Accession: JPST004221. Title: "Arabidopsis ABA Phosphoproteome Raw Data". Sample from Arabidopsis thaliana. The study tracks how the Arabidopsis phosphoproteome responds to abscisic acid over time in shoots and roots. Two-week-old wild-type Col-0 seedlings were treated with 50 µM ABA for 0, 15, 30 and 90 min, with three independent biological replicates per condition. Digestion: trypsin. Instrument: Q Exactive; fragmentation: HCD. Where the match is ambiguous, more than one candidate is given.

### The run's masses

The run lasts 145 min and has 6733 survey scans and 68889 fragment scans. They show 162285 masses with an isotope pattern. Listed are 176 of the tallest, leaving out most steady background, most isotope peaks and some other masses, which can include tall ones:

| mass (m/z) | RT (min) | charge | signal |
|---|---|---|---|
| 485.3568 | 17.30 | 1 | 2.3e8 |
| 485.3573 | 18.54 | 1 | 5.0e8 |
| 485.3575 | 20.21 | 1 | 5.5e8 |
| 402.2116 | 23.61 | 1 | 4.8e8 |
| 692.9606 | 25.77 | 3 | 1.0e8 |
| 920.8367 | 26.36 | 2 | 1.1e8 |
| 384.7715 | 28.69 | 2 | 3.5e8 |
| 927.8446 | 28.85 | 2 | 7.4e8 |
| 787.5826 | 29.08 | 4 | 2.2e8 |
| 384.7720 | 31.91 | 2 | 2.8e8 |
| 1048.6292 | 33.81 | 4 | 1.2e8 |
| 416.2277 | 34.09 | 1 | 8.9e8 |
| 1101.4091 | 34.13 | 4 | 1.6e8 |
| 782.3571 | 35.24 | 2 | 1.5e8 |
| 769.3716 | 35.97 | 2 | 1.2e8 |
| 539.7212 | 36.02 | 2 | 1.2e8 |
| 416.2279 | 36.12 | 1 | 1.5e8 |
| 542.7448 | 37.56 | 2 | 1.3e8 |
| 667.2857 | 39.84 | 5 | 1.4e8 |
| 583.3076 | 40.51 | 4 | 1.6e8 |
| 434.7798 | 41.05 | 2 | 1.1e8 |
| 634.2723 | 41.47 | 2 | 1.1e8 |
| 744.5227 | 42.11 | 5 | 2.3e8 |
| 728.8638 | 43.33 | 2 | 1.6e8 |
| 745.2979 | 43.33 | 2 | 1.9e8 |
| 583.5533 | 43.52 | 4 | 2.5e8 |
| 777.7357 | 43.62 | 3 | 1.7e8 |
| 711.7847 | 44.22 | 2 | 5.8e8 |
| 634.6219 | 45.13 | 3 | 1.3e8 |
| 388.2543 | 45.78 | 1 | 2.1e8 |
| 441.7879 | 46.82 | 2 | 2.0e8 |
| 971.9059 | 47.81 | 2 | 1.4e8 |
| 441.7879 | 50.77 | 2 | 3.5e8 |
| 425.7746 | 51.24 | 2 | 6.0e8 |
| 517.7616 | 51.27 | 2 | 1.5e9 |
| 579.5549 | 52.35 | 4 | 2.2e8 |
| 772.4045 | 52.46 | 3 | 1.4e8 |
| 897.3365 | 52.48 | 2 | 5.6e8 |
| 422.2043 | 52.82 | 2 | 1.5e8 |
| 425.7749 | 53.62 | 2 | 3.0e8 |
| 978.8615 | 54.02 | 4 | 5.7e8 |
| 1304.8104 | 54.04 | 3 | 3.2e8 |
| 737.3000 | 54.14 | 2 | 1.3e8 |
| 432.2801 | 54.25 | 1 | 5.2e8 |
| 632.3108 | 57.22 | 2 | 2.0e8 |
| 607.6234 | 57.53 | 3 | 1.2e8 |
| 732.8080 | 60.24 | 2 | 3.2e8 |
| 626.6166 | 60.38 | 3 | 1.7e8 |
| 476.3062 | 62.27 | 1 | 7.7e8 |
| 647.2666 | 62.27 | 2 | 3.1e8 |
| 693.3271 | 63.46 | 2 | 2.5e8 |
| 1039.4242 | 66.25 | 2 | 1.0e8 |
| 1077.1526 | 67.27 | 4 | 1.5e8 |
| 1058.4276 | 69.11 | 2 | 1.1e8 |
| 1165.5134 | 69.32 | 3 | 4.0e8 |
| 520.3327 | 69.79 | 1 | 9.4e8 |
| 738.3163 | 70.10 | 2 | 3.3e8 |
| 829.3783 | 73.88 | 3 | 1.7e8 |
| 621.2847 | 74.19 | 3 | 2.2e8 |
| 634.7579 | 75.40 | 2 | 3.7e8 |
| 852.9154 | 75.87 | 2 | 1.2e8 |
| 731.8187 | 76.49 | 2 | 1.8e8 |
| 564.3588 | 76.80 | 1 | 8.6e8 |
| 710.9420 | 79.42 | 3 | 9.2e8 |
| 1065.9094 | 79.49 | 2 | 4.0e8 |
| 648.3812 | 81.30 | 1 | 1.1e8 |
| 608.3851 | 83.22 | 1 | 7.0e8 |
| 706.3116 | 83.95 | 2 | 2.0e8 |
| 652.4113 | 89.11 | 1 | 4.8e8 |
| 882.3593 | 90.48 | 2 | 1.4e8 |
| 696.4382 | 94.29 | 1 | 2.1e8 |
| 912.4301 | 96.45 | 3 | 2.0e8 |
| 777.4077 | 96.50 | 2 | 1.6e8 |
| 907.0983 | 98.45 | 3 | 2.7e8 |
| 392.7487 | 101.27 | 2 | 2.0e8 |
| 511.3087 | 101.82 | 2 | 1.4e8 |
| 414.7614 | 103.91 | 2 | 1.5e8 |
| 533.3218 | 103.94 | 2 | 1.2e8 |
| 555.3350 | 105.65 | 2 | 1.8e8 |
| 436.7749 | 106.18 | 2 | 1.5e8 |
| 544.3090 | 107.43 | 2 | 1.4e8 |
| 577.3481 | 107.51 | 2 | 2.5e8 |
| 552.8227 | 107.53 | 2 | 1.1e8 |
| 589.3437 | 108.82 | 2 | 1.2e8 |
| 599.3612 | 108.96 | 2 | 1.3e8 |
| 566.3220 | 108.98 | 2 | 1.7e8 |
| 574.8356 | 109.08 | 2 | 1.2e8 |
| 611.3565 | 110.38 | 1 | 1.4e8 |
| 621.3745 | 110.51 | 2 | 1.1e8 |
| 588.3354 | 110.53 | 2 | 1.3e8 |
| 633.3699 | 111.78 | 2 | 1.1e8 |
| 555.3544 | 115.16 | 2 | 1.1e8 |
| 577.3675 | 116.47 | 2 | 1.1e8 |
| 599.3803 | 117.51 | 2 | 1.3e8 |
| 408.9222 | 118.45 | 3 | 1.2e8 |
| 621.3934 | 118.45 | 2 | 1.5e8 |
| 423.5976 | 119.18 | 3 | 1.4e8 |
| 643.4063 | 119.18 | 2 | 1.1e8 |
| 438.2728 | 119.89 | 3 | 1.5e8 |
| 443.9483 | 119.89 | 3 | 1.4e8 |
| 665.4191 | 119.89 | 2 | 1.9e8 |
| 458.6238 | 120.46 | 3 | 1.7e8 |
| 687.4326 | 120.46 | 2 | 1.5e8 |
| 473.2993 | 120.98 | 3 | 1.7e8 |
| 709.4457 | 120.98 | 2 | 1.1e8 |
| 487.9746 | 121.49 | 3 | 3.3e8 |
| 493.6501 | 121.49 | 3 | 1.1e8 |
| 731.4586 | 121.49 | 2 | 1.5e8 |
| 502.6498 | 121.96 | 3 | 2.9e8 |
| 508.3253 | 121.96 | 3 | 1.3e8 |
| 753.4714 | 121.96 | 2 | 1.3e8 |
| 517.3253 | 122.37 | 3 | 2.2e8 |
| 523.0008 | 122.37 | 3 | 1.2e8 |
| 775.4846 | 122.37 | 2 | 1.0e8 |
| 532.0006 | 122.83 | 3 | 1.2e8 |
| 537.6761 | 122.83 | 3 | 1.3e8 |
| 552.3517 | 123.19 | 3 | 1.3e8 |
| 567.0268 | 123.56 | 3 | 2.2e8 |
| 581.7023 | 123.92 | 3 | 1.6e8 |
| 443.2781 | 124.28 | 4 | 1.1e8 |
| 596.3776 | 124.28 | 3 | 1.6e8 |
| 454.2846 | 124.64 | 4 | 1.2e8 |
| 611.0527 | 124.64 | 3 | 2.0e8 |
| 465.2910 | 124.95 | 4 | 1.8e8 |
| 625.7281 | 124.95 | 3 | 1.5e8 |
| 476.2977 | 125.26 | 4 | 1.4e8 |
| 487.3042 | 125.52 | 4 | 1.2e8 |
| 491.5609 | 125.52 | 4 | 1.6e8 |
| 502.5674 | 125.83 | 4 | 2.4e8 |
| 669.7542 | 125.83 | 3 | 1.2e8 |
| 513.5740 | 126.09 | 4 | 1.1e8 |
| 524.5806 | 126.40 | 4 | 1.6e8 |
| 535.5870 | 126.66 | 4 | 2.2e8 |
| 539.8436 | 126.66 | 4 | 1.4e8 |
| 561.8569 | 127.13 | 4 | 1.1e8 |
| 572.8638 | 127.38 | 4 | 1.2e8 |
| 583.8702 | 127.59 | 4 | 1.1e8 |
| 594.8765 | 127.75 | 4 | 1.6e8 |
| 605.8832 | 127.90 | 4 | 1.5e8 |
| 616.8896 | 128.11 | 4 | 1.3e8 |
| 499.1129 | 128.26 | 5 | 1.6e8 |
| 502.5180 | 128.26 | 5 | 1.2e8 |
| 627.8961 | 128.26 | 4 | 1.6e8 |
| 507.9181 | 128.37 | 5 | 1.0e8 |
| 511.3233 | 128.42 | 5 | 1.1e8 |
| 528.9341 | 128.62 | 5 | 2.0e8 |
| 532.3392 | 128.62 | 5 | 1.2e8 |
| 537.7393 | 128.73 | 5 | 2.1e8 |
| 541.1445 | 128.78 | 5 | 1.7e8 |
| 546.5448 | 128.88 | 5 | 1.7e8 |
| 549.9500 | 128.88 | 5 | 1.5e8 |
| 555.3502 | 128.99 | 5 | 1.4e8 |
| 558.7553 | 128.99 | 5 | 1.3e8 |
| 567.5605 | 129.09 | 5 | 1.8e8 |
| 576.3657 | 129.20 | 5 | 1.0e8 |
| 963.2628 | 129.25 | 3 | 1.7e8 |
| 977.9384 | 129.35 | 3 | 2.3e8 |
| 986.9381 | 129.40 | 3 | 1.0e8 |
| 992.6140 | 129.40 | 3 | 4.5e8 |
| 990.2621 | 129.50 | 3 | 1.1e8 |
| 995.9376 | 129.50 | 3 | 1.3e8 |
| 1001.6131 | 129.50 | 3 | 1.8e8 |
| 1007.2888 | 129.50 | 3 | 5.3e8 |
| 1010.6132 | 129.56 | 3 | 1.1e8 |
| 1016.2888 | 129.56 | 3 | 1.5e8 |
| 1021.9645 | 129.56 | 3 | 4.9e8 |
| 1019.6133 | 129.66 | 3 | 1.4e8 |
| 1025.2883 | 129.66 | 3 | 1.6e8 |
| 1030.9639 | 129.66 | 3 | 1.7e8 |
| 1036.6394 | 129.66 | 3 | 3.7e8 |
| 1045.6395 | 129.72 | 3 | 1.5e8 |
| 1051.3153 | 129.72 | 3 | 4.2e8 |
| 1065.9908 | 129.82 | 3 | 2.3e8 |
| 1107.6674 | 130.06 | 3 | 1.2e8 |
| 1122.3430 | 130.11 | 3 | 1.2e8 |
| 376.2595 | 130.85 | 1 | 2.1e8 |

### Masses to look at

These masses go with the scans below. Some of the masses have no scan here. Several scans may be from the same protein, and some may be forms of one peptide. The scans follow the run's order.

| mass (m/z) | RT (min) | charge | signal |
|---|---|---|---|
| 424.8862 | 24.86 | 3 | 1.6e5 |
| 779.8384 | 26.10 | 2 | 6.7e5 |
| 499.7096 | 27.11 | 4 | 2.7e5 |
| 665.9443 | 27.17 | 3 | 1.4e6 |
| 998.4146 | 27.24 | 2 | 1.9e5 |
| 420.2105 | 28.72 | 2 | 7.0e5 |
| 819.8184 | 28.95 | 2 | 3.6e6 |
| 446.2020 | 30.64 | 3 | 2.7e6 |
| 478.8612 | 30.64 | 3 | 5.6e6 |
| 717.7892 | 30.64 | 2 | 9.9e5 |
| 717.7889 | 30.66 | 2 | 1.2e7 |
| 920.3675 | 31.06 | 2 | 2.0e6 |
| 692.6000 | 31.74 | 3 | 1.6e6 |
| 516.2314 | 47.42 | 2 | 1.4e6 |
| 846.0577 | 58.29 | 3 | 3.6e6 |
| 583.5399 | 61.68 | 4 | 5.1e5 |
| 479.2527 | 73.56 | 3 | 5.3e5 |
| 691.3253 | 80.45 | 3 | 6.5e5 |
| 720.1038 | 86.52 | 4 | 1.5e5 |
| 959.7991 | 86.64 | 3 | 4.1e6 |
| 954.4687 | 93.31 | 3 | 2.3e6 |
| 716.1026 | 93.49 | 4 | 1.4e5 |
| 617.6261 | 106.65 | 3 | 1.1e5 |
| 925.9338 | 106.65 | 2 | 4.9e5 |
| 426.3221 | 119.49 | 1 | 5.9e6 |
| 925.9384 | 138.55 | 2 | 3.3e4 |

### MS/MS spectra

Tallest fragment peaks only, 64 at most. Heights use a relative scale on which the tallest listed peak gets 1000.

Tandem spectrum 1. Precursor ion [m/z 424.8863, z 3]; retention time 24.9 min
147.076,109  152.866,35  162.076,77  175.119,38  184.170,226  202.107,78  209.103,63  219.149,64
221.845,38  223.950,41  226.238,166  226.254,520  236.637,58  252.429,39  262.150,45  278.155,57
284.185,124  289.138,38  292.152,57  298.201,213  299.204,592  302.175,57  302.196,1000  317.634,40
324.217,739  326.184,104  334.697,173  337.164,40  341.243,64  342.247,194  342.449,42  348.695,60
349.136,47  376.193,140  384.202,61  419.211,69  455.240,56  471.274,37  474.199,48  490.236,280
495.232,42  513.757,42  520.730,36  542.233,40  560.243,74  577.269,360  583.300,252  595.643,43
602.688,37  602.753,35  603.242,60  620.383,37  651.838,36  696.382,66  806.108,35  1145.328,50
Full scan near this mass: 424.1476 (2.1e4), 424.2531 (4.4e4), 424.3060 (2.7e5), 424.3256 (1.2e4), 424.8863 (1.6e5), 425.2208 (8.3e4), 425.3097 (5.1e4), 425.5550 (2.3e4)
Assignment: no reliable match

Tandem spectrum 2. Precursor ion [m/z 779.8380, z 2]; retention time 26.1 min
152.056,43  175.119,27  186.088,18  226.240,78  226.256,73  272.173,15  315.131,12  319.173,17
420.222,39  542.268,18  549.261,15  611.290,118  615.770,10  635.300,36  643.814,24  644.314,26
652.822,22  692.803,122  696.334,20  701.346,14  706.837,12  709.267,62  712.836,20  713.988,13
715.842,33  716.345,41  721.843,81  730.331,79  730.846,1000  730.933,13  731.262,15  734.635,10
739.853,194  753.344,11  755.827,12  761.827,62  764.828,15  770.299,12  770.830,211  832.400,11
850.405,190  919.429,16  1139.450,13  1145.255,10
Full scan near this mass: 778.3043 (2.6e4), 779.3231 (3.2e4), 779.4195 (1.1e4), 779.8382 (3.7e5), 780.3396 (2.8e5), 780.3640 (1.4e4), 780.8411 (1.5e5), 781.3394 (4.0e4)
Assignment: SSPGGRS(+79.97)PGFETGSR (99%)
From: NIG (AXX17_At4g15140, A0A178V2M7)
Peak annotations: 175.119: y1, 319.173: y3, 420.222: y4, 542.268: b6, 549.261: y5, 611.290: b7-H3PO4, 615.770: y11²⁺, 643.814: y13-H3PO4²⁺, 644.314: y13-H3PO4²⁺ isotope, 692.803: y13²⁺, 696.334: y6, 709.267: b7, 730.846: precursor-H3PO4²⁺, 753.344: y7, 770.830: precursor-H2O²⁺, 832.400: y8-H2O, 850.405: y8, 919.429: y9-H3PO4, 1139.450: b11

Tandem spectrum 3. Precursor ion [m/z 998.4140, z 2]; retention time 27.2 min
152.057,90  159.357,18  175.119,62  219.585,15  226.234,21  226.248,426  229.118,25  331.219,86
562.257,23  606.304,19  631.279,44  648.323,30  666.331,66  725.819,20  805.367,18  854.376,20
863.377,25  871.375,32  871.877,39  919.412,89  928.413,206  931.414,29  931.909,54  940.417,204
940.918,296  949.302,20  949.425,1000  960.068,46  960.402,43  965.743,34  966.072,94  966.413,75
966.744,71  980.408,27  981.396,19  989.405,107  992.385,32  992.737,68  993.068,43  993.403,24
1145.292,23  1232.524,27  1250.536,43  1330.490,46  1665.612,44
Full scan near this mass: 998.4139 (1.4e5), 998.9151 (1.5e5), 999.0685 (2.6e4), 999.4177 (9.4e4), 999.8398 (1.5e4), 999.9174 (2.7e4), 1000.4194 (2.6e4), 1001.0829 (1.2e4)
Assignment: SSSGSRS(+79.97)PPYEDGYDRR (85%) / none of these (15%)
From: NIG (AXX17_At4g15140, A0A178V2M7)
Peak annotations: 175.119: y1, 331.219: y2, 562.257: b6, 631.279: b7-H3PO4, 648.323: y5-H2O, 666.331: y5, 949.425: precursor-H3PO4²⁺, 989.405: precursor-H2O²⁺, 1232.524: b12-H3PO4, 1250.536: y10-NH3, 1330.490: b12, 1665.612: b15

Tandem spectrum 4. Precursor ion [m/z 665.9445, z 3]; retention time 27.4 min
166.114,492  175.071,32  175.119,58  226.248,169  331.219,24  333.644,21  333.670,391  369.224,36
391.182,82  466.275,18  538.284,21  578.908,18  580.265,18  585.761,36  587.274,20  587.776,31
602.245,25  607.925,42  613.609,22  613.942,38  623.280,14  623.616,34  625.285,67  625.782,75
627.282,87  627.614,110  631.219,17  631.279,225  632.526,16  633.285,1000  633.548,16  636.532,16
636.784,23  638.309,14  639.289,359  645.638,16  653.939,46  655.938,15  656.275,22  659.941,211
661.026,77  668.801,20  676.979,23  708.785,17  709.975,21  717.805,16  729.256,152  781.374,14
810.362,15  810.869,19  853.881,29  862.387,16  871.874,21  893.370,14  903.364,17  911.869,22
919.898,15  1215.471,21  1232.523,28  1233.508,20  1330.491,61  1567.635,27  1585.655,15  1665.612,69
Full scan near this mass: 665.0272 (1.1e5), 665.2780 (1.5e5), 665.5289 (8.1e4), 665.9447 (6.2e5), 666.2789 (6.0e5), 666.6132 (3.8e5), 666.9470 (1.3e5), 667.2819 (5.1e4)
Same neutral mass as scan 3, in a different charge state and at about the same time. The peaks in common include scan 3's b12, b15, y1 and y2.
Assignment: SSSGSRS(+79.97)PPYEDGYDRR (95%)
From: NIG (AXX17_At4g15140, A0A178V2M7)
Peak annotations: 166.114: y2²⁺, 175.071: b2, 175.119: y1, 331.219: y2, 333.670: y5²⁺, 391.182: y6²⁺, 585.761: y9²⁺, 602.245: internal PPYED, 607.925: y15³⁺, 625.285: y10-H2O²⁺, 625.782: y10-NH3²⁺, 631.279: b7-H3PO4, 633.285: precursor-H3PO4³⁺, 659.941: precursor-H2O³⁺, 668.801: y11-H3PO4²⁺, 708.785: y11-H2O²⁺, 729.256: b7, 862.387: y15-H3PO4²⁺, 893.370: y7-NH3, 1215.471: b11, 1232.523: b12-H3PO4, 1330.491: b12, 1567.635: b15-H3PO4, 1665.612: b15

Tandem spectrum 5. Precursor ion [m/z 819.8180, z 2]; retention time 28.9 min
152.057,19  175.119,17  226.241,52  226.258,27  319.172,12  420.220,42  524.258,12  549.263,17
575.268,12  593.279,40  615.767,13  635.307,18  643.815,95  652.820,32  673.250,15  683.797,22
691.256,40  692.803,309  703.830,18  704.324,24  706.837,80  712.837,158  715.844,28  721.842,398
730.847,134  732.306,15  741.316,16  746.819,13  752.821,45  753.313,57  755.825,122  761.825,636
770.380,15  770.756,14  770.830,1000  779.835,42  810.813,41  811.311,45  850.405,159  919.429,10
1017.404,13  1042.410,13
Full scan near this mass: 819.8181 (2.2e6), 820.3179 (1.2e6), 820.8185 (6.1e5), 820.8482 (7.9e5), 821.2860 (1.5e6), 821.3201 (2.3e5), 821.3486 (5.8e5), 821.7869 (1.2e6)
Against scan 2, this peptide measures about 79.96 Da heavier. Shared peaks include scan 2's y1, y3, y4, y5, y8, y11²⁺ and y13²⁺.
Assignment: SS(+79.97)PGGRS(+79.97)PGFETGSR (90%) / S(+79.97)SPGGRS(+79.97)PGFETGSR (10%)
From: NIG (AXX17_At4g15140, A0A178V2M7)
Peak annotations for the leading candidate: 175.119: y1, 319.172: y3, 420.220: y4, 524.258: b6-H3PO4, 549.263: y5, 615.767: y11²⁺, 643.815: y13-H3PO4²⁺, 683.797: y13-H2O²⁺, 691.256: b7-H3PO4, 692.803: y13²⁺, 770.830: precursor-H3PO4²⁺, 810.813: precursor-H2O²⁺, 811.311: precursor-NH3²⁺, 850.405: y8, 919.429: y9-H3PO4, 1017.404: y9

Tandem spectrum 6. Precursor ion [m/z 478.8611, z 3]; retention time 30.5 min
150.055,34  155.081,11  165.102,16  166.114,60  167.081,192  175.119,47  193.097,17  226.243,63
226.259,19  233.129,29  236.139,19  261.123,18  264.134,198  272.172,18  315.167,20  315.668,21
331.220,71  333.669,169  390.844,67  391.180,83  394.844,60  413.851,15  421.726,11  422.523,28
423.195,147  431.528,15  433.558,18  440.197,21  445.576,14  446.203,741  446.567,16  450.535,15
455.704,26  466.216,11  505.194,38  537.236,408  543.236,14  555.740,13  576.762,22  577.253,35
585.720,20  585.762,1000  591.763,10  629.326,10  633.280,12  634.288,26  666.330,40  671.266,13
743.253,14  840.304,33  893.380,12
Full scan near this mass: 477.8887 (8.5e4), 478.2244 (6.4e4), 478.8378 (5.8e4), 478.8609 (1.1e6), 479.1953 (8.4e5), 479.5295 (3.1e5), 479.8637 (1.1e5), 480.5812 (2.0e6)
Against scan 4, the neutral mass is about 561.25 Da lighter. The peaks in common include that scan's y1, y2, y2²⁺, y5²⁺, y6²⁺ and y9²⁺.
Assignment: S(+79.97)PPYEDGYDRR (99%)
From: NIG (AXX17_At4g15140, A0A178V2M7)
Peak annotations: 166.114: y2²⁺, 167.081: b2-H3PO4, 175.119: y1, 233.129: internal PY-CO, 261.123: internal PY, 264.134: b3-H3PO4, 331.220: y2, 333.669: y5²⁺, 390.844: y9³⁺, 391.180: y6²⁺, 423.195: y10³⁺, 446.203: precursor-H3PO4³⁺, 455.704: y7²⁺, 505.194: internal PYED, 537.236: y8²⁺, 576.762: y9-H2O²⁺, 577.253: y9-NH3²⁺, 585.762: y9²⁺, 634.288: y10²⁺, 666.330: y5, 671.266: b6-H3PO4, 893.380: y7-NH3

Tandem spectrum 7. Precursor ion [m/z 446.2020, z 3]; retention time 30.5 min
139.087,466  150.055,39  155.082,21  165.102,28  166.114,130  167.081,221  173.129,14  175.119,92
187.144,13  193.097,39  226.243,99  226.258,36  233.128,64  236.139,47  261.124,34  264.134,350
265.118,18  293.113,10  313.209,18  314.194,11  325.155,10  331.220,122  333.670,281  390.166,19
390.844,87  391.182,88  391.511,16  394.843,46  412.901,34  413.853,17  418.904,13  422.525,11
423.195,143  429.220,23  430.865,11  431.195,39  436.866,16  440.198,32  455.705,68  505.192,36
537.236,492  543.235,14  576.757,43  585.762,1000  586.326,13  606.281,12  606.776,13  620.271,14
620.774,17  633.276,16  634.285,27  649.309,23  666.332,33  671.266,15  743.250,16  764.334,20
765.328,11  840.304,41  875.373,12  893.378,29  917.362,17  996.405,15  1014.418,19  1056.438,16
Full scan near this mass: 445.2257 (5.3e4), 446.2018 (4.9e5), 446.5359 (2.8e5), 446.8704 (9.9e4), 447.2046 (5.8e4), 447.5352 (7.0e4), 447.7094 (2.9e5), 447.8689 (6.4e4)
Compared with scan 6, this peptide measures about 97.98 Da lighter. Shared peaks include that scan's y5²⁺, y6²⁺, y7²⁺, y8²⁺, y9²⁺, y9³⁺, y10²⁺ and y10³⁺.
Assignment: S(-18.01)PPYEDGYDRR (90%)
From: NIG (AXX17_At4g15140, A0A178V2M7)
Peak annotations: 139.087: a2, 166.114: y2²⁺, 167.081: b2, 175.119: y1, 233.128: internal PY-CO, 236.139: a3, 261.124: internal PY, 264.134: b3, 265.118: internal YE-CO, 293.113: internal YE, 313.209: y2-H2O, 314.194: y2-NH3, 325.155: y5-NH3²⁺, 331.220: y2, 333.670: y5²⁺, 390.166: internal PYE, 390.844: y9³⁺, 391.182: y6²⁺, 423.195: y10³⁺, 429.220: y3-NH3, 440.198: precursor-H2O³⁺, 455.705: y7²⁺, 505.192: internal PYED, 537.236: y8²⁺, 576.757: y9-H2O²⁺, 585.762: y9²⁺, 634.285: y10²⁺, 649.309: y5-NH3, 666.332: y5, 671.266: b6, 764.334: y6-NH3, 893.378: y7-NH3, 1056.438: y8-NH3

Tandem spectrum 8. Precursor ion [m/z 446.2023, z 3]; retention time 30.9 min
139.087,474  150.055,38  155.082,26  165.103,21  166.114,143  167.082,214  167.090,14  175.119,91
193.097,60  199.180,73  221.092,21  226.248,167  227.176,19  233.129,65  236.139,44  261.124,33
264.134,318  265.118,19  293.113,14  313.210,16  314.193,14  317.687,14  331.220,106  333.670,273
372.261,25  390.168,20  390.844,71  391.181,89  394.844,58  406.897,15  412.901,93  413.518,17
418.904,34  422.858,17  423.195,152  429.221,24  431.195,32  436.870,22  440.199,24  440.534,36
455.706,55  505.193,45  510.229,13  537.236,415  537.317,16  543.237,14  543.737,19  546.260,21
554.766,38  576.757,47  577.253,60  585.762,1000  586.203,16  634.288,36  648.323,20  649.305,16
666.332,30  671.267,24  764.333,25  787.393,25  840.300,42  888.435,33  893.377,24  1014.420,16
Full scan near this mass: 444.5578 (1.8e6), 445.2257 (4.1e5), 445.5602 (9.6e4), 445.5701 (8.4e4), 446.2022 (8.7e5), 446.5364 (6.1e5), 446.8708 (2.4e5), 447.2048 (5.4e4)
Same precursor as scan 7 and at about the same time. Recurring here: scan 7's y5²⁺, y6²⁺, y7²⁺, y8²⁺, y9²⁺, y9³⁺, y10²⁺ and y10³⁺.
Assignment: S(-18.01)PPYEDGYDRR (90%)
From: NIG (AXX17_At4g15140, A0A178V2M7)
Peak annotations: 139.087: a2, 166.114: y2²⁺, 167.082: b2, 175.119: y1, 193.097: internal GY-CO, 221.092: internal GY, 233.129: internal PY-CO, 236.139: a3, 261.124: internal PY, 264.134: b3, 265.118: internal YE-CO, 293.113: internal YE, 313.210: y2-H2O, 314.193: y2-NH3, 331.220: y2, 333.670: y5²⁺, 390.168: internal PYE, 390.844: y9³⁺, 391.181: y6²⁺, 423.195: y10³⁺, 429.221: y3-NH3, 440.199: precursor-H2O³⁺, 440.534: precursor-H2O³⁺ isotope, 455.706: y7²⁺, 505.193: internal PYED, 537.236: y8²⁺, 576.757: y9-H2O²⁺, 577.253: y9-NH3²⁺, 585.762: y9²⁺, 634.288: y10²⁺, 648.323: y5-H2O, 649.305: y5-NH3, 666.332: y5, 671.267: b6, 764.333: y6-NH3, 893.377: y7-NH3

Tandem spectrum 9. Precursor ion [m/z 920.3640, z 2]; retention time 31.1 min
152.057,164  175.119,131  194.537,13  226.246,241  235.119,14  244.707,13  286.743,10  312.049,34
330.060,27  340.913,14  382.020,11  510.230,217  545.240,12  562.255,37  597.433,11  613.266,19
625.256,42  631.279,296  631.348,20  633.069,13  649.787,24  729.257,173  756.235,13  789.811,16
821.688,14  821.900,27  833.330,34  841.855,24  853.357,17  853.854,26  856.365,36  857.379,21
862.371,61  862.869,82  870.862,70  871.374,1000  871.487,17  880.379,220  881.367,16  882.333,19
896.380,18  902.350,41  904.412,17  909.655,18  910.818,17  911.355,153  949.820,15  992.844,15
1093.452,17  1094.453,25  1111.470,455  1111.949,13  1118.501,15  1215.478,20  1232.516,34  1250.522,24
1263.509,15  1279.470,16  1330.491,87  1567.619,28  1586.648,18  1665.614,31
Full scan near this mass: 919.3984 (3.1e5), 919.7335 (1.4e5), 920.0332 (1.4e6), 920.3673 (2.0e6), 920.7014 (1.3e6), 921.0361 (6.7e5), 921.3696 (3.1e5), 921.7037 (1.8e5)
Compared with scan 4, the neutral mass is about 156.10 Da lighter. Shared peaks include scan 4's b7, b11, b12, b15 and y1.
Assignment: SSSGSRS(+79.97)PPYEDGYDR (90%)
From: NIG (AXX17_At4g15140, A0A178V2M7)
Peak annotations: 175.119: y1, 510.230: y4, 562.255: b6, 625.256: y5, 631.279: b7-H3PO4, 729.257: b7, 789.811: y13²⁺, 833.330: y14²⁺, 871.374: precursor-H3PO4²⁺, 911.355: precursor-H2O²⁺, 1093.452: y9-H2O, 1094.453: y9-NH3, 1111.470: y9, 1215.478: b11, 1232.516: b12-H3PO4, 1330.491: b12, 1567.619: b15-H3PO4, 1665.614: b15

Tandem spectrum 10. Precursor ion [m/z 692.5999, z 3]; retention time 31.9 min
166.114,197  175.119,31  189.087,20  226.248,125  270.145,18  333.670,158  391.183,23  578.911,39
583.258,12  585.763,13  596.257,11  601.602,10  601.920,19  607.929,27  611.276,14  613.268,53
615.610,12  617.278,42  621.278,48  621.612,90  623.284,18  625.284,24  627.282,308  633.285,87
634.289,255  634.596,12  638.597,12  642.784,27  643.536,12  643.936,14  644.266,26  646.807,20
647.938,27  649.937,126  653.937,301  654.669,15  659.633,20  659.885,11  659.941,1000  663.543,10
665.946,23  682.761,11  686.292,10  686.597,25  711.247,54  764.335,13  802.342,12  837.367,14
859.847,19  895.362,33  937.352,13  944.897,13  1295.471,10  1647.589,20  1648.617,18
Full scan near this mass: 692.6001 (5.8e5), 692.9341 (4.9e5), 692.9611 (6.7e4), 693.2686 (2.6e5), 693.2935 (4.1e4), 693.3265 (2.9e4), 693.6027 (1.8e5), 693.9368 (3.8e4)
Assignment: S(+79.97)SSGSRS(+79.97)PPYEDGYDRR (30%) / SS(+79.97)SGSRS(+79.97)PPYEDGYDRR (20%) / SSSGS(+79.97)RS(+79.97)PPYEDGYDRR (15%) / SSS(+79.97)GSRS(+79.97)PPYEDGYDRR (10%) / none of these (25%)
From: NIG (AXX17_At4g15140, A0A178V2M7), if the peptide is right
Peak annotations for the leading candidate: 166.114: y2²⁺, 175.119: y1, 333.670: y5²⁺, 391.183: y6²⁺, 578.911: y14³⁺, 585.763: y9²⁺, 625.284: y10-H2O²⁺, 634.289: y10²⁺, 659.941: precursor-H3PO4³⁺, 686.597: precursor-H2O³⁺, 711.247: b7-H3PO4, 764.335: y6-NH3, 1647.589: b15-H3PO4

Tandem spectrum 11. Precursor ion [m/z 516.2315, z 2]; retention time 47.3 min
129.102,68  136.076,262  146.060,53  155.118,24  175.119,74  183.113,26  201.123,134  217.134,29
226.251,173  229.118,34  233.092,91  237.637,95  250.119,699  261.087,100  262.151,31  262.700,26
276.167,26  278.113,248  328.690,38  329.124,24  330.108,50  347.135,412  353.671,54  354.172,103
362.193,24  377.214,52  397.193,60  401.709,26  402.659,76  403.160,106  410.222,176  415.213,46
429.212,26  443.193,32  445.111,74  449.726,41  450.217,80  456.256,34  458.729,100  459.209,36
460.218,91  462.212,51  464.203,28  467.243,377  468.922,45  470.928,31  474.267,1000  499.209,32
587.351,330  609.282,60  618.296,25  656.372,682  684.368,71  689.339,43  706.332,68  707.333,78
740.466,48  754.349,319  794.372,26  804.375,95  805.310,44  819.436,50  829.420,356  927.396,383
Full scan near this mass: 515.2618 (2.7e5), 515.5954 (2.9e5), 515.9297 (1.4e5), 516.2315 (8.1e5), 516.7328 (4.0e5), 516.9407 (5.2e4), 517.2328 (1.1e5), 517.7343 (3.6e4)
Assignment: NYS(+79.97)LPTTR (99%)
From: UDP-rhamnose/UDP-galactose transporter 5 (URGT5, Q9SZ96) (or a close relative)
Peak annotations: 136.076: immonium Y, 175.119: y1, 237.637: y4²⁺, 250.119: a2, 261.087: b2-NH3, 276.167: y2, 278.113: b2, 328.690: y6-H3PO4²⁺, 347.135: b3-H3PO4, 377.214: y3, 410.222: y7-H3PO4²⁺, 445.111: b3, 456.256: y4-H2O, 459.209: y7²⁺, 460.218: b4-H3PO4, 467.243: precursor-H3PO4²⁺, 474.267: y4, 587.351: y5, 656.372: y6-H3PO4, 754.349: y6, 819.436: y7-H3PO4

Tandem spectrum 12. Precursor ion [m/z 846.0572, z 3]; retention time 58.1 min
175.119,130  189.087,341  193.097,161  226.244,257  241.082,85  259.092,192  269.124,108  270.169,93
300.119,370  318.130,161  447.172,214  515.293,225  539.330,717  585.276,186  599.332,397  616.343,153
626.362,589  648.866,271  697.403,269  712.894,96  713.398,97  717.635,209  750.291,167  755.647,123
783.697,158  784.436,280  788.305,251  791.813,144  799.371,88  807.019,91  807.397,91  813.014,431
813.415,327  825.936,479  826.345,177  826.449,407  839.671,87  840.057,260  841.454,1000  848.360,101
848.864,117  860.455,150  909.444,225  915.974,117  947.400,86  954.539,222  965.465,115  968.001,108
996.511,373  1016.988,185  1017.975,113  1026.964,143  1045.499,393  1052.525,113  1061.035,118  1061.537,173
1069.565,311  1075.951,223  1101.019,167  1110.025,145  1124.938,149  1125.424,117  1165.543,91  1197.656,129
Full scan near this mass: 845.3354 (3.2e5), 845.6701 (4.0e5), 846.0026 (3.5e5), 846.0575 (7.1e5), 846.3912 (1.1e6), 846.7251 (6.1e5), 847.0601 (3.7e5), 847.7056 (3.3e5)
Assignment: TSEEGSQS(+79.97)PEQVKDLGSASPPVAR (99%)
From: NIG (AXX17_At4g15140, A0A178V2M7)
Peak annotations: 175.119: y1, 189.087: b2, 241.082: internal EE-H2O, 259.092: internal EE, 270.169: y5²⁺, 300.119: b3-H2O, 318.130: b3, 447.172: b4, 539.330: y5, 599.332: y12²⁺, 626.362: y6, 648.866: y13²⁺, 697.403: y7, 712.894: y14²⁺, 713.398: y14²⁺ isotope, 784.436: y8, 788.305: b8-H3PO4, 791.813: b14²⁺, 799.371: b15-H3PO4²⁺, 825.936: y16²⁺, 840.057: precursor-H2O³⁺, 841.454: y9, 848.360: b15²⁺, 848.864: b15²⁺ isotope, 860.455: y17-H3PO4²⁺, 909.444: y17²⁺, 947.400: b18-NH3²⁺, 954.539: y10, 968.001: y19-H3PO4²⁺, 996.511: y20-H3PO4²⁺, 1016.988: y19²⁺, 1045.499: y20²⁺, 1061.035: y21-H3PO4²⁺, 1061.537: y21-H3PO4²⁺ isotope, 1069.565: y11, 1101.019: y21-H2O²⁺, 1110.025: y21²⁺, 1165.543: y22-H2O²⁺, 1197.656: y12

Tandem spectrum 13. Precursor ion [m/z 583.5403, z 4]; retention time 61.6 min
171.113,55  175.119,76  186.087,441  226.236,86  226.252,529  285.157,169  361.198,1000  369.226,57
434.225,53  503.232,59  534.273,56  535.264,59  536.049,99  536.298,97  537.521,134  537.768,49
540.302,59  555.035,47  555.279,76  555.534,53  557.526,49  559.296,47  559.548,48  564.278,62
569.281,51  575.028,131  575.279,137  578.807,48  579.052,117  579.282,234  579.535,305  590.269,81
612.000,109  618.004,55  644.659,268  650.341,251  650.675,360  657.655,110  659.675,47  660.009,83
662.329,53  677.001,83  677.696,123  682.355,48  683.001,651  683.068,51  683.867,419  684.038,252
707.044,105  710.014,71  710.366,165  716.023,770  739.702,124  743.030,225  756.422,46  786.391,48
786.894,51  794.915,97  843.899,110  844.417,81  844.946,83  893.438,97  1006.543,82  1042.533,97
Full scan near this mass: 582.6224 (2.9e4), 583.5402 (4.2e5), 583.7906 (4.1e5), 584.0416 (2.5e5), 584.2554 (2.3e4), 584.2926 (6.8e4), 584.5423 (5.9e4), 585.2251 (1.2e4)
Assignment: NAVNN(+0.98)RKS(+79.97)PARPEILNDWR (45%) / NAVN(+0.98)NRKS(+79.97)PARPEILNDWR (30%) / none of these (25%)
From: NIG (AXX17_At4g15140, A0A178V2M7), if the peptide is right
Peak annotations for the leading candidate: 171.113: internal AV, 175.119: y1, 186.087: b2, 285.157: b3, 361.198: y2, 434.225: b8-H3PO4²⁺, 579.282: precursor-NH3⁴⁺, 579.535: precursor-NH3⁴⁺ isotope, 590.269: y4, 657.655: b17³⁺, 683.001: y16³⁺, 683.867: y11²⁺, 716.023: y17³⁺, 739.702: y18³⁺, 1042.533: y8

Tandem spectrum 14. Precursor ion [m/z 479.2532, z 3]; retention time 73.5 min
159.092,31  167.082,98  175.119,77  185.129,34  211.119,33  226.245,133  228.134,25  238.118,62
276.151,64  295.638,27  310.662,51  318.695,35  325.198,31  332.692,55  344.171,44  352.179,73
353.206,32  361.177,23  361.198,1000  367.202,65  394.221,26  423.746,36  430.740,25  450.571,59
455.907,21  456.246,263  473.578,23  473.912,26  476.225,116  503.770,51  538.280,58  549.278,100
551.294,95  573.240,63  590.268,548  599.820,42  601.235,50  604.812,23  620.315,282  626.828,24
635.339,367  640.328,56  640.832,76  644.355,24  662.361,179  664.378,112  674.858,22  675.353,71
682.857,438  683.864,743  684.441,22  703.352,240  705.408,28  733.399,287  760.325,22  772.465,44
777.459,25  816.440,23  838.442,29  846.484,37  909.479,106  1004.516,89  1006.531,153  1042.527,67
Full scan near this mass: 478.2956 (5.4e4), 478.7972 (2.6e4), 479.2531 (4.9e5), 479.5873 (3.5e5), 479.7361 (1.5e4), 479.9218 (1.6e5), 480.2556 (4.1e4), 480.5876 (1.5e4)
Assignment: S(-18.01)PARPEILNDWR (90%)
From: NIG (AXX17_At4g15140, A0A178V2M7)
Peak annotations: 159.092: immonium W, 167.082: b2, 175.119: y1, 228.134: internal LN, 238.118: b3, 295.638: y4²⁺, 310.662: b6²⁺, 325.198: internal PAR, 344.171: y2-NH3, 352.179: y5²⁺, 361.198: y2, 367.202: b7²⁺, 394.221: b4, 423.746: b8²⁺, 456.246: y11³⁺, 473.578: precursor-NH3³⁺, 473.912: precursor-NH3³⁺ isotope, 476.225: y3, 538.280: b10²⁺, 551.294: internal PARPE, 573.240: y4-NH3, 590.268: y4, 599.820: y9²⁺, 620.315: b6, 626.828: y10-NH3²⁺, 635.339: y10²⁺, 664.378: internal PARPEI, 674.858: y11-H2O²⁺, 675.353: y11-NH3²⁺, 683.864: y11²⁺, 703.352: y5, 705.408: a7, 733.399: b7, 816.440: y6, 846.484: b8, 1042.527: y8

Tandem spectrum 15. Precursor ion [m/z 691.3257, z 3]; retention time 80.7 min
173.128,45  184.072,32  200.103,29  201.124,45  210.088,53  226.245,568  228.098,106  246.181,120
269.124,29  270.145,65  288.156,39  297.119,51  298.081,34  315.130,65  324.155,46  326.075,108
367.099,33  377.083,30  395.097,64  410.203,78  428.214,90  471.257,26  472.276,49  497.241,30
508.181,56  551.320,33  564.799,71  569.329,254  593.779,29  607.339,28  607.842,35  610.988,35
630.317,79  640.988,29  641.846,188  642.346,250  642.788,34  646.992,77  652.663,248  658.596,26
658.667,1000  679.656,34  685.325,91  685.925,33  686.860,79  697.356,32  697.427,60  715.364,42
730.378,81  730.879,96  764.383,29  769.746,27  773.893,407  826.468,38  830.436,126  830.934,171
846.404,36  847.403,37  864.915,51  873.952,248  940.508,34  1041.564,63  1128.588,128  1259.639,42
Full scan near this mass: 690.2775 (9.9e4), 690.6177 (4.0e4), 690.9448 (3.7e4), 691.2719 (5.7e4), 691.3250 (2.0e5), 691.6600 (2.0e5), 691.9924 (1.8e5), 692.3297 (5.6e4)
Assignment: S(+79.97)GTSLSSLMSTNEKPPEVK (90%) / SGT(+79.97)SLSSLMSTNEKPPEVK (10%)
From: NIG (AXX17_At4g15140, A0A178V2M7)
Peak annotations for the leading candidate: 173.128: internal SL-CO, 201.124: internal SL, 228.098: b3-H3PO4, 246.181: y2, 270.145: internal SLS-H2O, 288.156: internal SLS, 298.081: a3, 315.130: b4-H3PO4, 324.155: internal PPE, 326.075: b3, 395.097: b4-H2O, 428.214: b5-H3PO4, 472.276: y4, 508.181: b5-H2O, 551.320: y5-H2O, 564.799: y10²⁺, 569.329: y5, 630.317: y11²⁺, 658.667: precursor-H3PO4³⁺, 685.325: precursor-H2O³⁺, 686.860: y12²⁺, 697.427: y6, 715.364: b8-H3PO4, 730.378: y13²⁺, 730.879: y13²⁺ isotope, 773.893: y14²⁺, 826.468: y7, 830.436: y15²⁺, 830.934: y15²⁺ isotope, 846.404: b9-H3PO4, 847.403: b9-H3PO4 isotope, 864.915: b17-H3PO4²⁺, 873.952: y16²⁺, 940.508: y8, 1041.564: y9, 1128.588: y10, 1259.639: y11

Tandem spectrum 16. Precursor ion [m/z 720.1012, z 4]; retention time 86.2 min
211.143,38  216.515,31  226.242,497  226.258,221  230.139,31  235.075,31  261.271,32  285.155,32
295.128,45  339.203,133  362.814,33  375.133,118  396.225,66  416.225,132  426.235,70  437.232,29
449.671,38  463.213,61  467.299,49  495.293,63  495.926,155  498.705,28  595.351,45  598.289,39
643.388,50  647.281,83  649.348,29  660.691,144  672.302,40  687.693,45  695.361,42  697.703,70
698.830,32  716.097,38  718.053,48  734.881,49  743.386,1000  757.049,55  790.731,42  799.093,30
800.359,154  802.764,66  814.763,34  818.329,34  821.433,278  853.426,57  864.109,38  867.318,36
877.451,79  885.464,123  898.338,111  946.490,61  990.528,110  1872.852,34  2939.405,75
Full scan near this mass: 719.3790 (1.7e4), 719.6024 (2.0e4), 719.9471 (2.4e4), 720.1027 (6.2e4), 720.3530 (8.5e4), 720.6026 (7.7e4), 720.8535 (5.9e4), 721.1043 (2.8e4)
Assignment: SM(+15.99)S(+79.97)APSLQPLQGVPSGGLQSSEVKPSGR (50%) / SM(+15.99)SAPS(+79.97)LQPLQGVPSGGLQSSEVKPSGR (30%) / none of these (20%)
From: NIG (AXX17_At4g15140, A0A178V2M7)
Peak annotations for the leading candidate: 211.143: internal PL, 235.075: b2, 285.155: internal QGV, 339.203: internal LQP, 375.133: b4-H3PO4, 396.225: internal PLQG, 416.225: y4, 426.235: internal PSLQ, 495.293: internal PLQGV, 495.926: y15³⁺, 643.388: y6, 660.691: y20³⁺, 672.302: b7-H3PO4, 743.386: y15²⁺, 800.359: b8-H3PO4, 821.433: y17²⁺, 885.464: y18²⁺, 898.338: b8, 946.490: y9, 990.528: y20²⁺

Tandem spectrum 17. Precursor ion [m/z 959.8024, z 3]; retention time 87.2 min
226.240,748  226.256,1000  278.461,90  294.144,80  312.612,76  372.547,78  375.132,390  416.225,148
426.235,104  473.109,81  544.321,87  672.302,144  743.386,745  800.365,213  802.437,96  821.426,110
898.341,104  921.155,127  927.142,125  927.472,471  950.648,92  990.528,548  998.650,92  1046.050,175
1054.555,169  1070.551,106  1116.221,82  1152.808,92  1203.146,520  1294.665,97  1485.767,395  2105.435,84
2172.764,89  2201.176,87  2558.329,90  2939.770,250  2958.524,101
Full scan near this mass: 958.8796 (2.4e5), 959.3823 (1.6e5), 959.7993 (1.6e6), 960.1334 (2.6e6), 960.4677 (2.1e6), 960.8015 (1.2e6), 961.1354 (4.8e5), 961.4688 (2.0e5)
Assignment: S(+79.97)M(+15.99)SAPSLQPLQGVPSGGLQSSEVKPSGR (80%) / SM(+15.99)S(+79.97)APSLQPLQGVPSGGLQSSEVKPSGR (10%)
From: NIG (AXX17_At4g15140, A0A178V2M7)
Peak annotations for the leading candidate: 375.132: b4-H3PO4, 416.225: y4, 426.235: internal PSLQ, 473.109: b4, 544.321: y5, 672.302: b7-H3PO4, 743.386: y15²⁺, 800.365: b8-H3PO4, 821.426: y17²⁺, 898.341: b8, 927.142: precursor-H3PO4³⁺, 990.528: y20²⁺, 1046.050: y21-NH3²⁺, 1054.555: y21²⁺, 1203.146: y24²⁺, 1485.767: y15

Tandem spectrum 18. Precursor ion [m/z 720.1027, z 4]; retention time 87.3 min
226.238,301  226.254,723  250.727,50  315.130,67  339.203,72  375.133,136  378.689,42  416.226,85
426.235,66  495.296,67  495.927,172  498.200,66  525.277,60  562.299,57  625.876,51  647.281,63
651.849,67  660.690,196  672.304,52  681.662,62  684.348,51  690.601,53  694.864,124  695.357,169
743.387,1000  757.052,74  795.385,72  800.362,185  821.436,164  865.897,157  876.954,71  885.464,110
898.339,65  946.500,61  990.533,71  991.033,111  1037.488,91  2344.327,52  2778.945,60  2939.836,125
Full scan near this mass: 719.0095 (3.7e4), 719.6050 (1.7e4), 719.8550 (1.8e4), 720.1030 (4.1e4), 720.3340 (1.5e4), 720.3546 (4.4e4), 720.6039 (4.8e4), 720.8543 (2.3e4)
Assignment: S(+79.97)M(+15.99)SAPSLQPLQGVPSGGLQSSEVKPSGR (45%) / SM(+15.99)S(+79.97)APSLQPLQGVPSGGLQSSEVKPSGR (25%) / SM(+15.99)SAPS(+79.97)LQPLQGVPSGGLQSSEVKPSGR (15%)
From: NIG (AXX17_At4g15140, A0A178V2M7)
Peak annotations for the leading candidate: 339.203: internal LQP, 375.133: b4-H3PO4, 416.226: y4, 426.235: internal PSLQ, 495.296: internal PLQGV, 495.927: y15³⁺, 660.690: y20³⁺, 672.304: b7-H3PO4, 694.864: y14²⁺, 743.387: y15²⁺, 800.362: b8-H3PO4, 821.436: y17²⁺, 876.954: y18-NH3²⁺, 885.464: y18²⁺, 898.339: b8, 946.500: y9, 990.533: y20²⁺, 991.033: y20²⁺ isotope

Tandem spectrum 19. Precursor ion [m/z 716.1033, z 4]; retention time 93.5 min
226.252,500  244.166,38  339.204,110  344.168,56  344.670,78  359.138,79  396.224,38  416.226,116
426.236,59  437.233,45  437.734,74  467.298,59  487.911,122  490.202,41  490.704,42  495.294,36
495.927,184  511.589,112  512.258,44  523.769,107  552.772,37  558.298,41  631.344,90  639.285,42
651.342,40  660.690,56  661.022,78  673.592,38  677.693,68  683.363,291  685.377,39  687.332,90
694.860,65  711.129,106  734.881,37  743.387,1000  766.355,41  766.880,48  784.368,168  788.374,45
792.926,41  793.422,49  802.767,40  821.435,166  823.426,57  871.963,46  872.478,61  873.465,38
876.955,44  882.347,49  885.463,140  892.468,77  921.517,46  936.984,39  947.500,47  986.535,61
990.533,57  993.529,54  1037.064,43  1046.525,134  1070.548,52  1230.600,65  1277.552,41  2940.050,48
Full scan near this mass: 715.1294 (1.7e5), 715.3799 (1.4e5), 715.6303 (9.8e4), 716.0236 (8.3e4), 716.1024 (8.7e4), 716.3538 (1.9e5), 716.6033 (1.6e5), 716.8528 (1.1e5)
Assignment: S(+79.97)MSAPSLQPLQGVPSGGLQSSEVKPSGR (45%) / SMS(+79.97)APSLQPLQGVPSGGLQSSEVKPSGR (25%) / SMSAPS(+79.97)LQPLQGVPSGGLQSSEVKPSGR (15%)
From: NIG (AXX17_At4g15140, A0A178V2M7)
Peak annotations for the leading candidate: 339.204: internal LQP, 359.138: b4-H3PO4, 396.224: internal PLQG, 416.226: y4, 426.236: internal PSLQ, 495.294: internal PLQGV, 495.927: y15³⁺, 651.342: y13²⁺, 660.690: y20³⁺, 661.022: y20³⁺ isotope, 694.860: y14²⁺, 734.881: y15-NH3²⁺, 743.387: y15²⁺, 784.368: b8-H3PO4, 792.926: y16²⁺, 793.422: y16²⁺ isotope, 821.435: y17²⁺, 876.955: y18-NH3²⁺, 882.347: b8, 885.463: y18²⁺, 990.533: y20²⁺, 1277.552: b12

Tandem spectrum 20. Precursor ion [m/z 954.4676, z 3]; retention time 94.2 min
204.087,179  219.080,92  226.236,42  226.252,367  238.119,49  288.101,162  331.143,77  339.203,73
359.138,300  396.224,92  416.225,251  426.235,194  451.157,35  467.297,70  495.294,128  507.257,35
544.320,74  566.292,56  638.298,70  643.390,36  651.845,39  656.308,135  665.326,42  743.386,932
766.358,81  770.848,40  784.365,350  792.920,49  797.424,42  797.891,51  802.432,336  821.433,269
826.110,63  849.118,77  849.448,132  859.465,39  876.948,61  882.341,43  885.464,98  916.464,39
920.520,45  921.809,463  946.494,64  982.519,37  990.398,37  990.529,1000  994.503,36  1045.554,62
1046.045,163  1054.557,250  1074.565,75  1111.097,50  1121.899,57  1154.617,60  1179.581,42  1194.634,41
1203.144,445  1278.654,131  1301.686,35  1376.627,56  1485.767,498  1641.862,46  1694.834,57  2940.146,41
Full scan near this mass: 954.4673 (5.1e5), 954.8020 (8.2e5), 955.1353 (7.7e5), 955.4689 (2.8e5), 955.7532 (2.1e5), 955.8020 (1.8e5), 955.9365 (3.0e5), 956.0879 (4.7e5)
Assignment: SMS(+79.97)APSLQPLQGVPSGGLQSSEVKPSGR (80%) / S(+79.97)MSAPSLQPLQGVPSGGLQSSEVKPSGR (15%)
From: NIG (AXX17_At4g15140, A0A178V2M7)
Peak annotations for the leading candidate: 219.080: b2, 288.101: b3-H3PO4, 339.203: internal LQP, 359.138: b4-H3PO4, 396.224: internal PLQG, 416.225: y4, 426.235: internal PSLQ, 495.294: internal PLQGV, 544.320: y5, 643.390: y6, 656.308: b7-H3PO4, 743.386: y15²⁺, 784.365: b8-H3PO4, 792.920: y16²⁺, 821.433: y17²⁺, 826.110: y25³⁺, 859.465: y8, 876.948: y18-NH3²⁺, 882.341: b8, 885.464: y18²⁺, 921.809: precursor-H3PO4³⁺, 946.494: y9, 990.529: y20²⁺, 994.503: b10-H3PO4, 1045.554: y21-H2O²⁺, 1046.045: y21-NH3²⁺, 1054.557: y21²⁺, 1111.097: y22²⁺, 1154.617: y23²⁺, 1179.581: b12-H3PO4, 1194.634: y24-NH3²⁺, 1203.144: y24²⁺, 1278.654: b13-H3PO4, 1301.686: y13, 1376.627: b13, 1485.767: y15, 1641.862: y17

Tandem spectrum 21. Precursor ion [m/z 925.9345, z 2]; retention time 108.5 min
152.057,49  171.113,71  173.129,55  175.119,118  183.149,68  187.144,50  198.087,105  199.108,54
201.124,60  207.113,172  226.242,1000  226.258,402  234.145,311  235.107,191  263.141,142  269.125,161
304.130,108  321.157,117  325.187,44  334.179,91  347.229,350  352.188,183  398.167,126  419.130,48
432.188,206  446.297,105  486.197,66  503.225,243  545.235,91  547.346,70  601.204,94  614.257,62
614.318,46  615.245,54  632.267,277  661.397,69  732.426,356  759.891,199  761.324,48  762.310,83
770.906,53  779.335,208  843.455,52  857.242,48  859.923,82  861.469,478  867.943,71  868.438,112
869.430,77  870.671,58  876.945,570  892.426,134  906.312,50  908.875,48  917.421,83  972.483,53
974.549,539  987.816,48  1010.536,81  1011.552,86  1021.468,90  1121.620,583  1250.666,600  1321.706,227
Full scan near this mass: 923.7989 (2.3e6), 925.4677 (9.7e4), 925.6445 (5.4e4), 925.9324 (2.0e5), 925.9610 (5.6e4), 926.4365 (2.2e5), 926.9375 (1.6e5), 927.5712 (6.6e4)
Assignment: SFS(+79.97)QAEFLEANTVLSK (98%)
From: Putative glutamine amidotransferase GAT1_2.1 (GAT1_2.1, Q8H0Z4)
Peak annotations: 173.129: internal TV-CO, 201.124: internal TV, 207.113: a2, 234.145: y2, 235.107: b2, 304.130: b3-H3PO4, 347.229: y3, 432.188: b4-H3PO4, 446.297: y4, 503.225: b5-H3PO4, 547.346: y5, 601.204: b5, 632.267: b6-H3PO4, 732.426: y7, 759.891: y14-H3PO4²⁺, 779.335: b7-H3PO4, 843.455: y8-H2O, 861.469: y8, 876.945: precursor-H3PO4²⁺, 892.426: b8-H3PO4, 917.421: precursor-NH3²⁺, 974.549: y9, 1021.468: b9-H3PO4, 1121.620: y10, 1250.666: y11, 1321.706: y12

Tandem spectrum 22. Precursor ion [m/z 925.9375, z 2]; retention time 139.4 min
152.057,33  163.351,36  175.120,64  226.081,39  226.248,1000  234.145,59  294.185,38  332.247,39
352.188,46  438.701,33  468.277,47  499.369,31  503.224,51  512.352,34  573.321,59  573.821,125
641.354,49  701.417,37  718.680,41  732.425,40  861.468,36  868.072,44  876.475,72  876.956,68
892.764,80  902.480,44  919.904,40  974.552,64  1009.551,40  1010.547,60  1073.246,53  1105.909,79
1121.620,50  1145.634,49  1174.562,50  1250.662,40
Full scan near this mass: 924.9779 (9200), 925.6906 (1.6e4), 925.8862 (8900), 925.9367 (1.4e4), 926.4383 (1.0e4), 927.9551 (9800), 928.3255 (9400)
The same precursor as scan 21, but 31 min later. A modification may sit on another residue here, which would move the fragments between the two sites. Shared peaks include scan 21's y2, y7, y8, y9, y10 and y11.
Assignment: S(+79.97)FSQAEFLEANTVLSK (65%) / SFS(+79.97)QAEFLEANTVLSK (25%)
From: Putative glutamine amidotransferase GAT1_2.1 (GAT1_2.1, Q8H0Z4)
Peak annotations for the leading candidate: 234.145: y2, 503.224: b5-H3PO4, 732.425: y7, 861.468: y8, 974.552: y9, 1121.620: y10, 1250.662: y11

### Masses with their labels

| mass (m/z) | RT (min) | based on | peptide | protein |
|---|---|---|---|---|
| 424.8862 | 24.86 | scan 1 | no label | - |
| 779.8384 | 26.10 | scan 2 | SSPGGRS(+79.97)PGFETGSR | NIG (A0A178V2M7) |
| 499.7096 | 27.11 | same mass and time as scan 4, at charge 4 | SSSGSRS(+79.97)PPYEDGYDRR | NIG (A0A178V2M7) |
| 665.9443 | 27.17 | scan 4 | SSSGSRS(+79.97)PPYEDGYDRR | NIG (A0A178V2M7) |
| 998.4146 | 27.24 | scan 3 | SSSGSRS(+79.97)PPYEDGYDRR | NIG (A0A178V2M7) |
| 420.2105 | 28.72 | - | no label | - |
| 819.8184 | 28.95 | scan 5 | SS(+79.97)PGGRS(+79.97)PGFETGSR (site uncertain) | NIG (A0A178V2M7) |
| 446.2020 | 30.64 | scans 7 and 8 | S(-18.01)PPYEDGYDRR | NIG (A0A178V2M7) |
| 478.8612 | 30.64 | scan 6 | S(+79.97)PPYEDGYDRR | NIG (A0A178V2M7) |
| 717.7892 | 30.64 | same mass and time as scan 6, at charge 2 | S(+79.97)PPYEDGYDRR | NIG (A0A178V2M7) |
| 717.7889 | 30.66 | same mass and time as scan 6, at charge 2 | S(+79.97)PPYEDGYDRR | NIG (A0A178V2M7) |
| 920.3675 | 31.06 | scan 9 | SSSGSRS(+79.97)PPYEDGYDR | NIG (A0A178V2M7) |
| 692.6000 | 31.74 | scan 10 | S(+79.97)SSGSRS(+79.97)PPYEDGYDRR (only a guess) | NIG (A0A178V2M7), if the peptide is right |
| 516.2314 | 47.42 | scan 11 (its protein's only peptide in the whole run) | NYS(+79.97)LPTTR | URGT5 (or a close relative) (rests on one peptide) |
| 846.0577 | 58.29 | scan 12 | TSEEGSQS(+79.97)PEQVKDLGSASPPVAR | NIG (A0A178V2M7) |
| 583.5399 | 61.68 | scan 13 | NAVNN(+0.98)RKS(+79.97)PARPEILNDWR (only a guess) | NIG (A0A178V2M7), if the peptide is right |
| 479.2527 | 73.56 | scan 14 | S(-18.01)PARPEILNDWR | NIG (A0A178V2M7) |
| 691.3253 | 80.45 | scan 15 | S(+79.97)GTSLSSLMSTNEKPPEVK (site uncertain) | NIG (A0A178V2M7) |
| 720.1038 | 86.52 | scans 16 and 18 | SM(+15.99)S(+79.97)APSLQPLQGVPSGGLQSSEVKPSGR (site uncertain) | NIG (A0A178V2M7) |
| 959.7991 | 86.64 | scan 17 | S(+79.97)M(+15.99)SAPSLQPLQGVPSGGLQSSEVKPSGR (site uncertain) | NIG (A0A178V2M7) |
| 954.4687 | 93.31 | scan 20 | SMS(+79.97)APSLQPLQGVPSGGLQSSEVKPSGR (site uncertain) | NIG (A0A178V2M7) |
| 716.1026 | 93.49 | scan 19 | S(+79.97)MSAPSLQPLQGVPSGGLQSSEVKPSGR (site uncertain) | NIG (A0A178V2M7) |
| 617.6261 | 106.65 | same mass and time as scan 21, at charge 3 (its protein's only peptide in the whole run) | SFS(+79.97)QAEFLEANTVLSK | GAT1_2.1 (rests on one peptide) |
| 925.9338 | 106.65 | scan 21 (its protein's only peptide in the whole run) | SFS(+79.97)QAEFLEANTVLSK | GAT1_2.1 (rests on one peptide) |
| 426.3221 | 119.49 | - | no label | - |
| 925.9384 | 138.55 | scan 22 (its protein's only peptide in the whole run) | S(+79.97)FSQAEFLEANTVLSK (site uncertain) | GAT1_2.1 (rests on one peptide) |

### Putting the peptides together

- Scans 2, 3, 4, 5, 6, 7, 8, 9, 12, 14, 15, 16, 17, 18, 19 and 20: 8 peptides of NIG (AXX17_At4g15140, A0A178V2M7). These scans cover residues 137-153, 158-172, 180-191, 201-224, 259-277 and 405-432 of its 602 residues. Scans 10 and 13 may belong here too.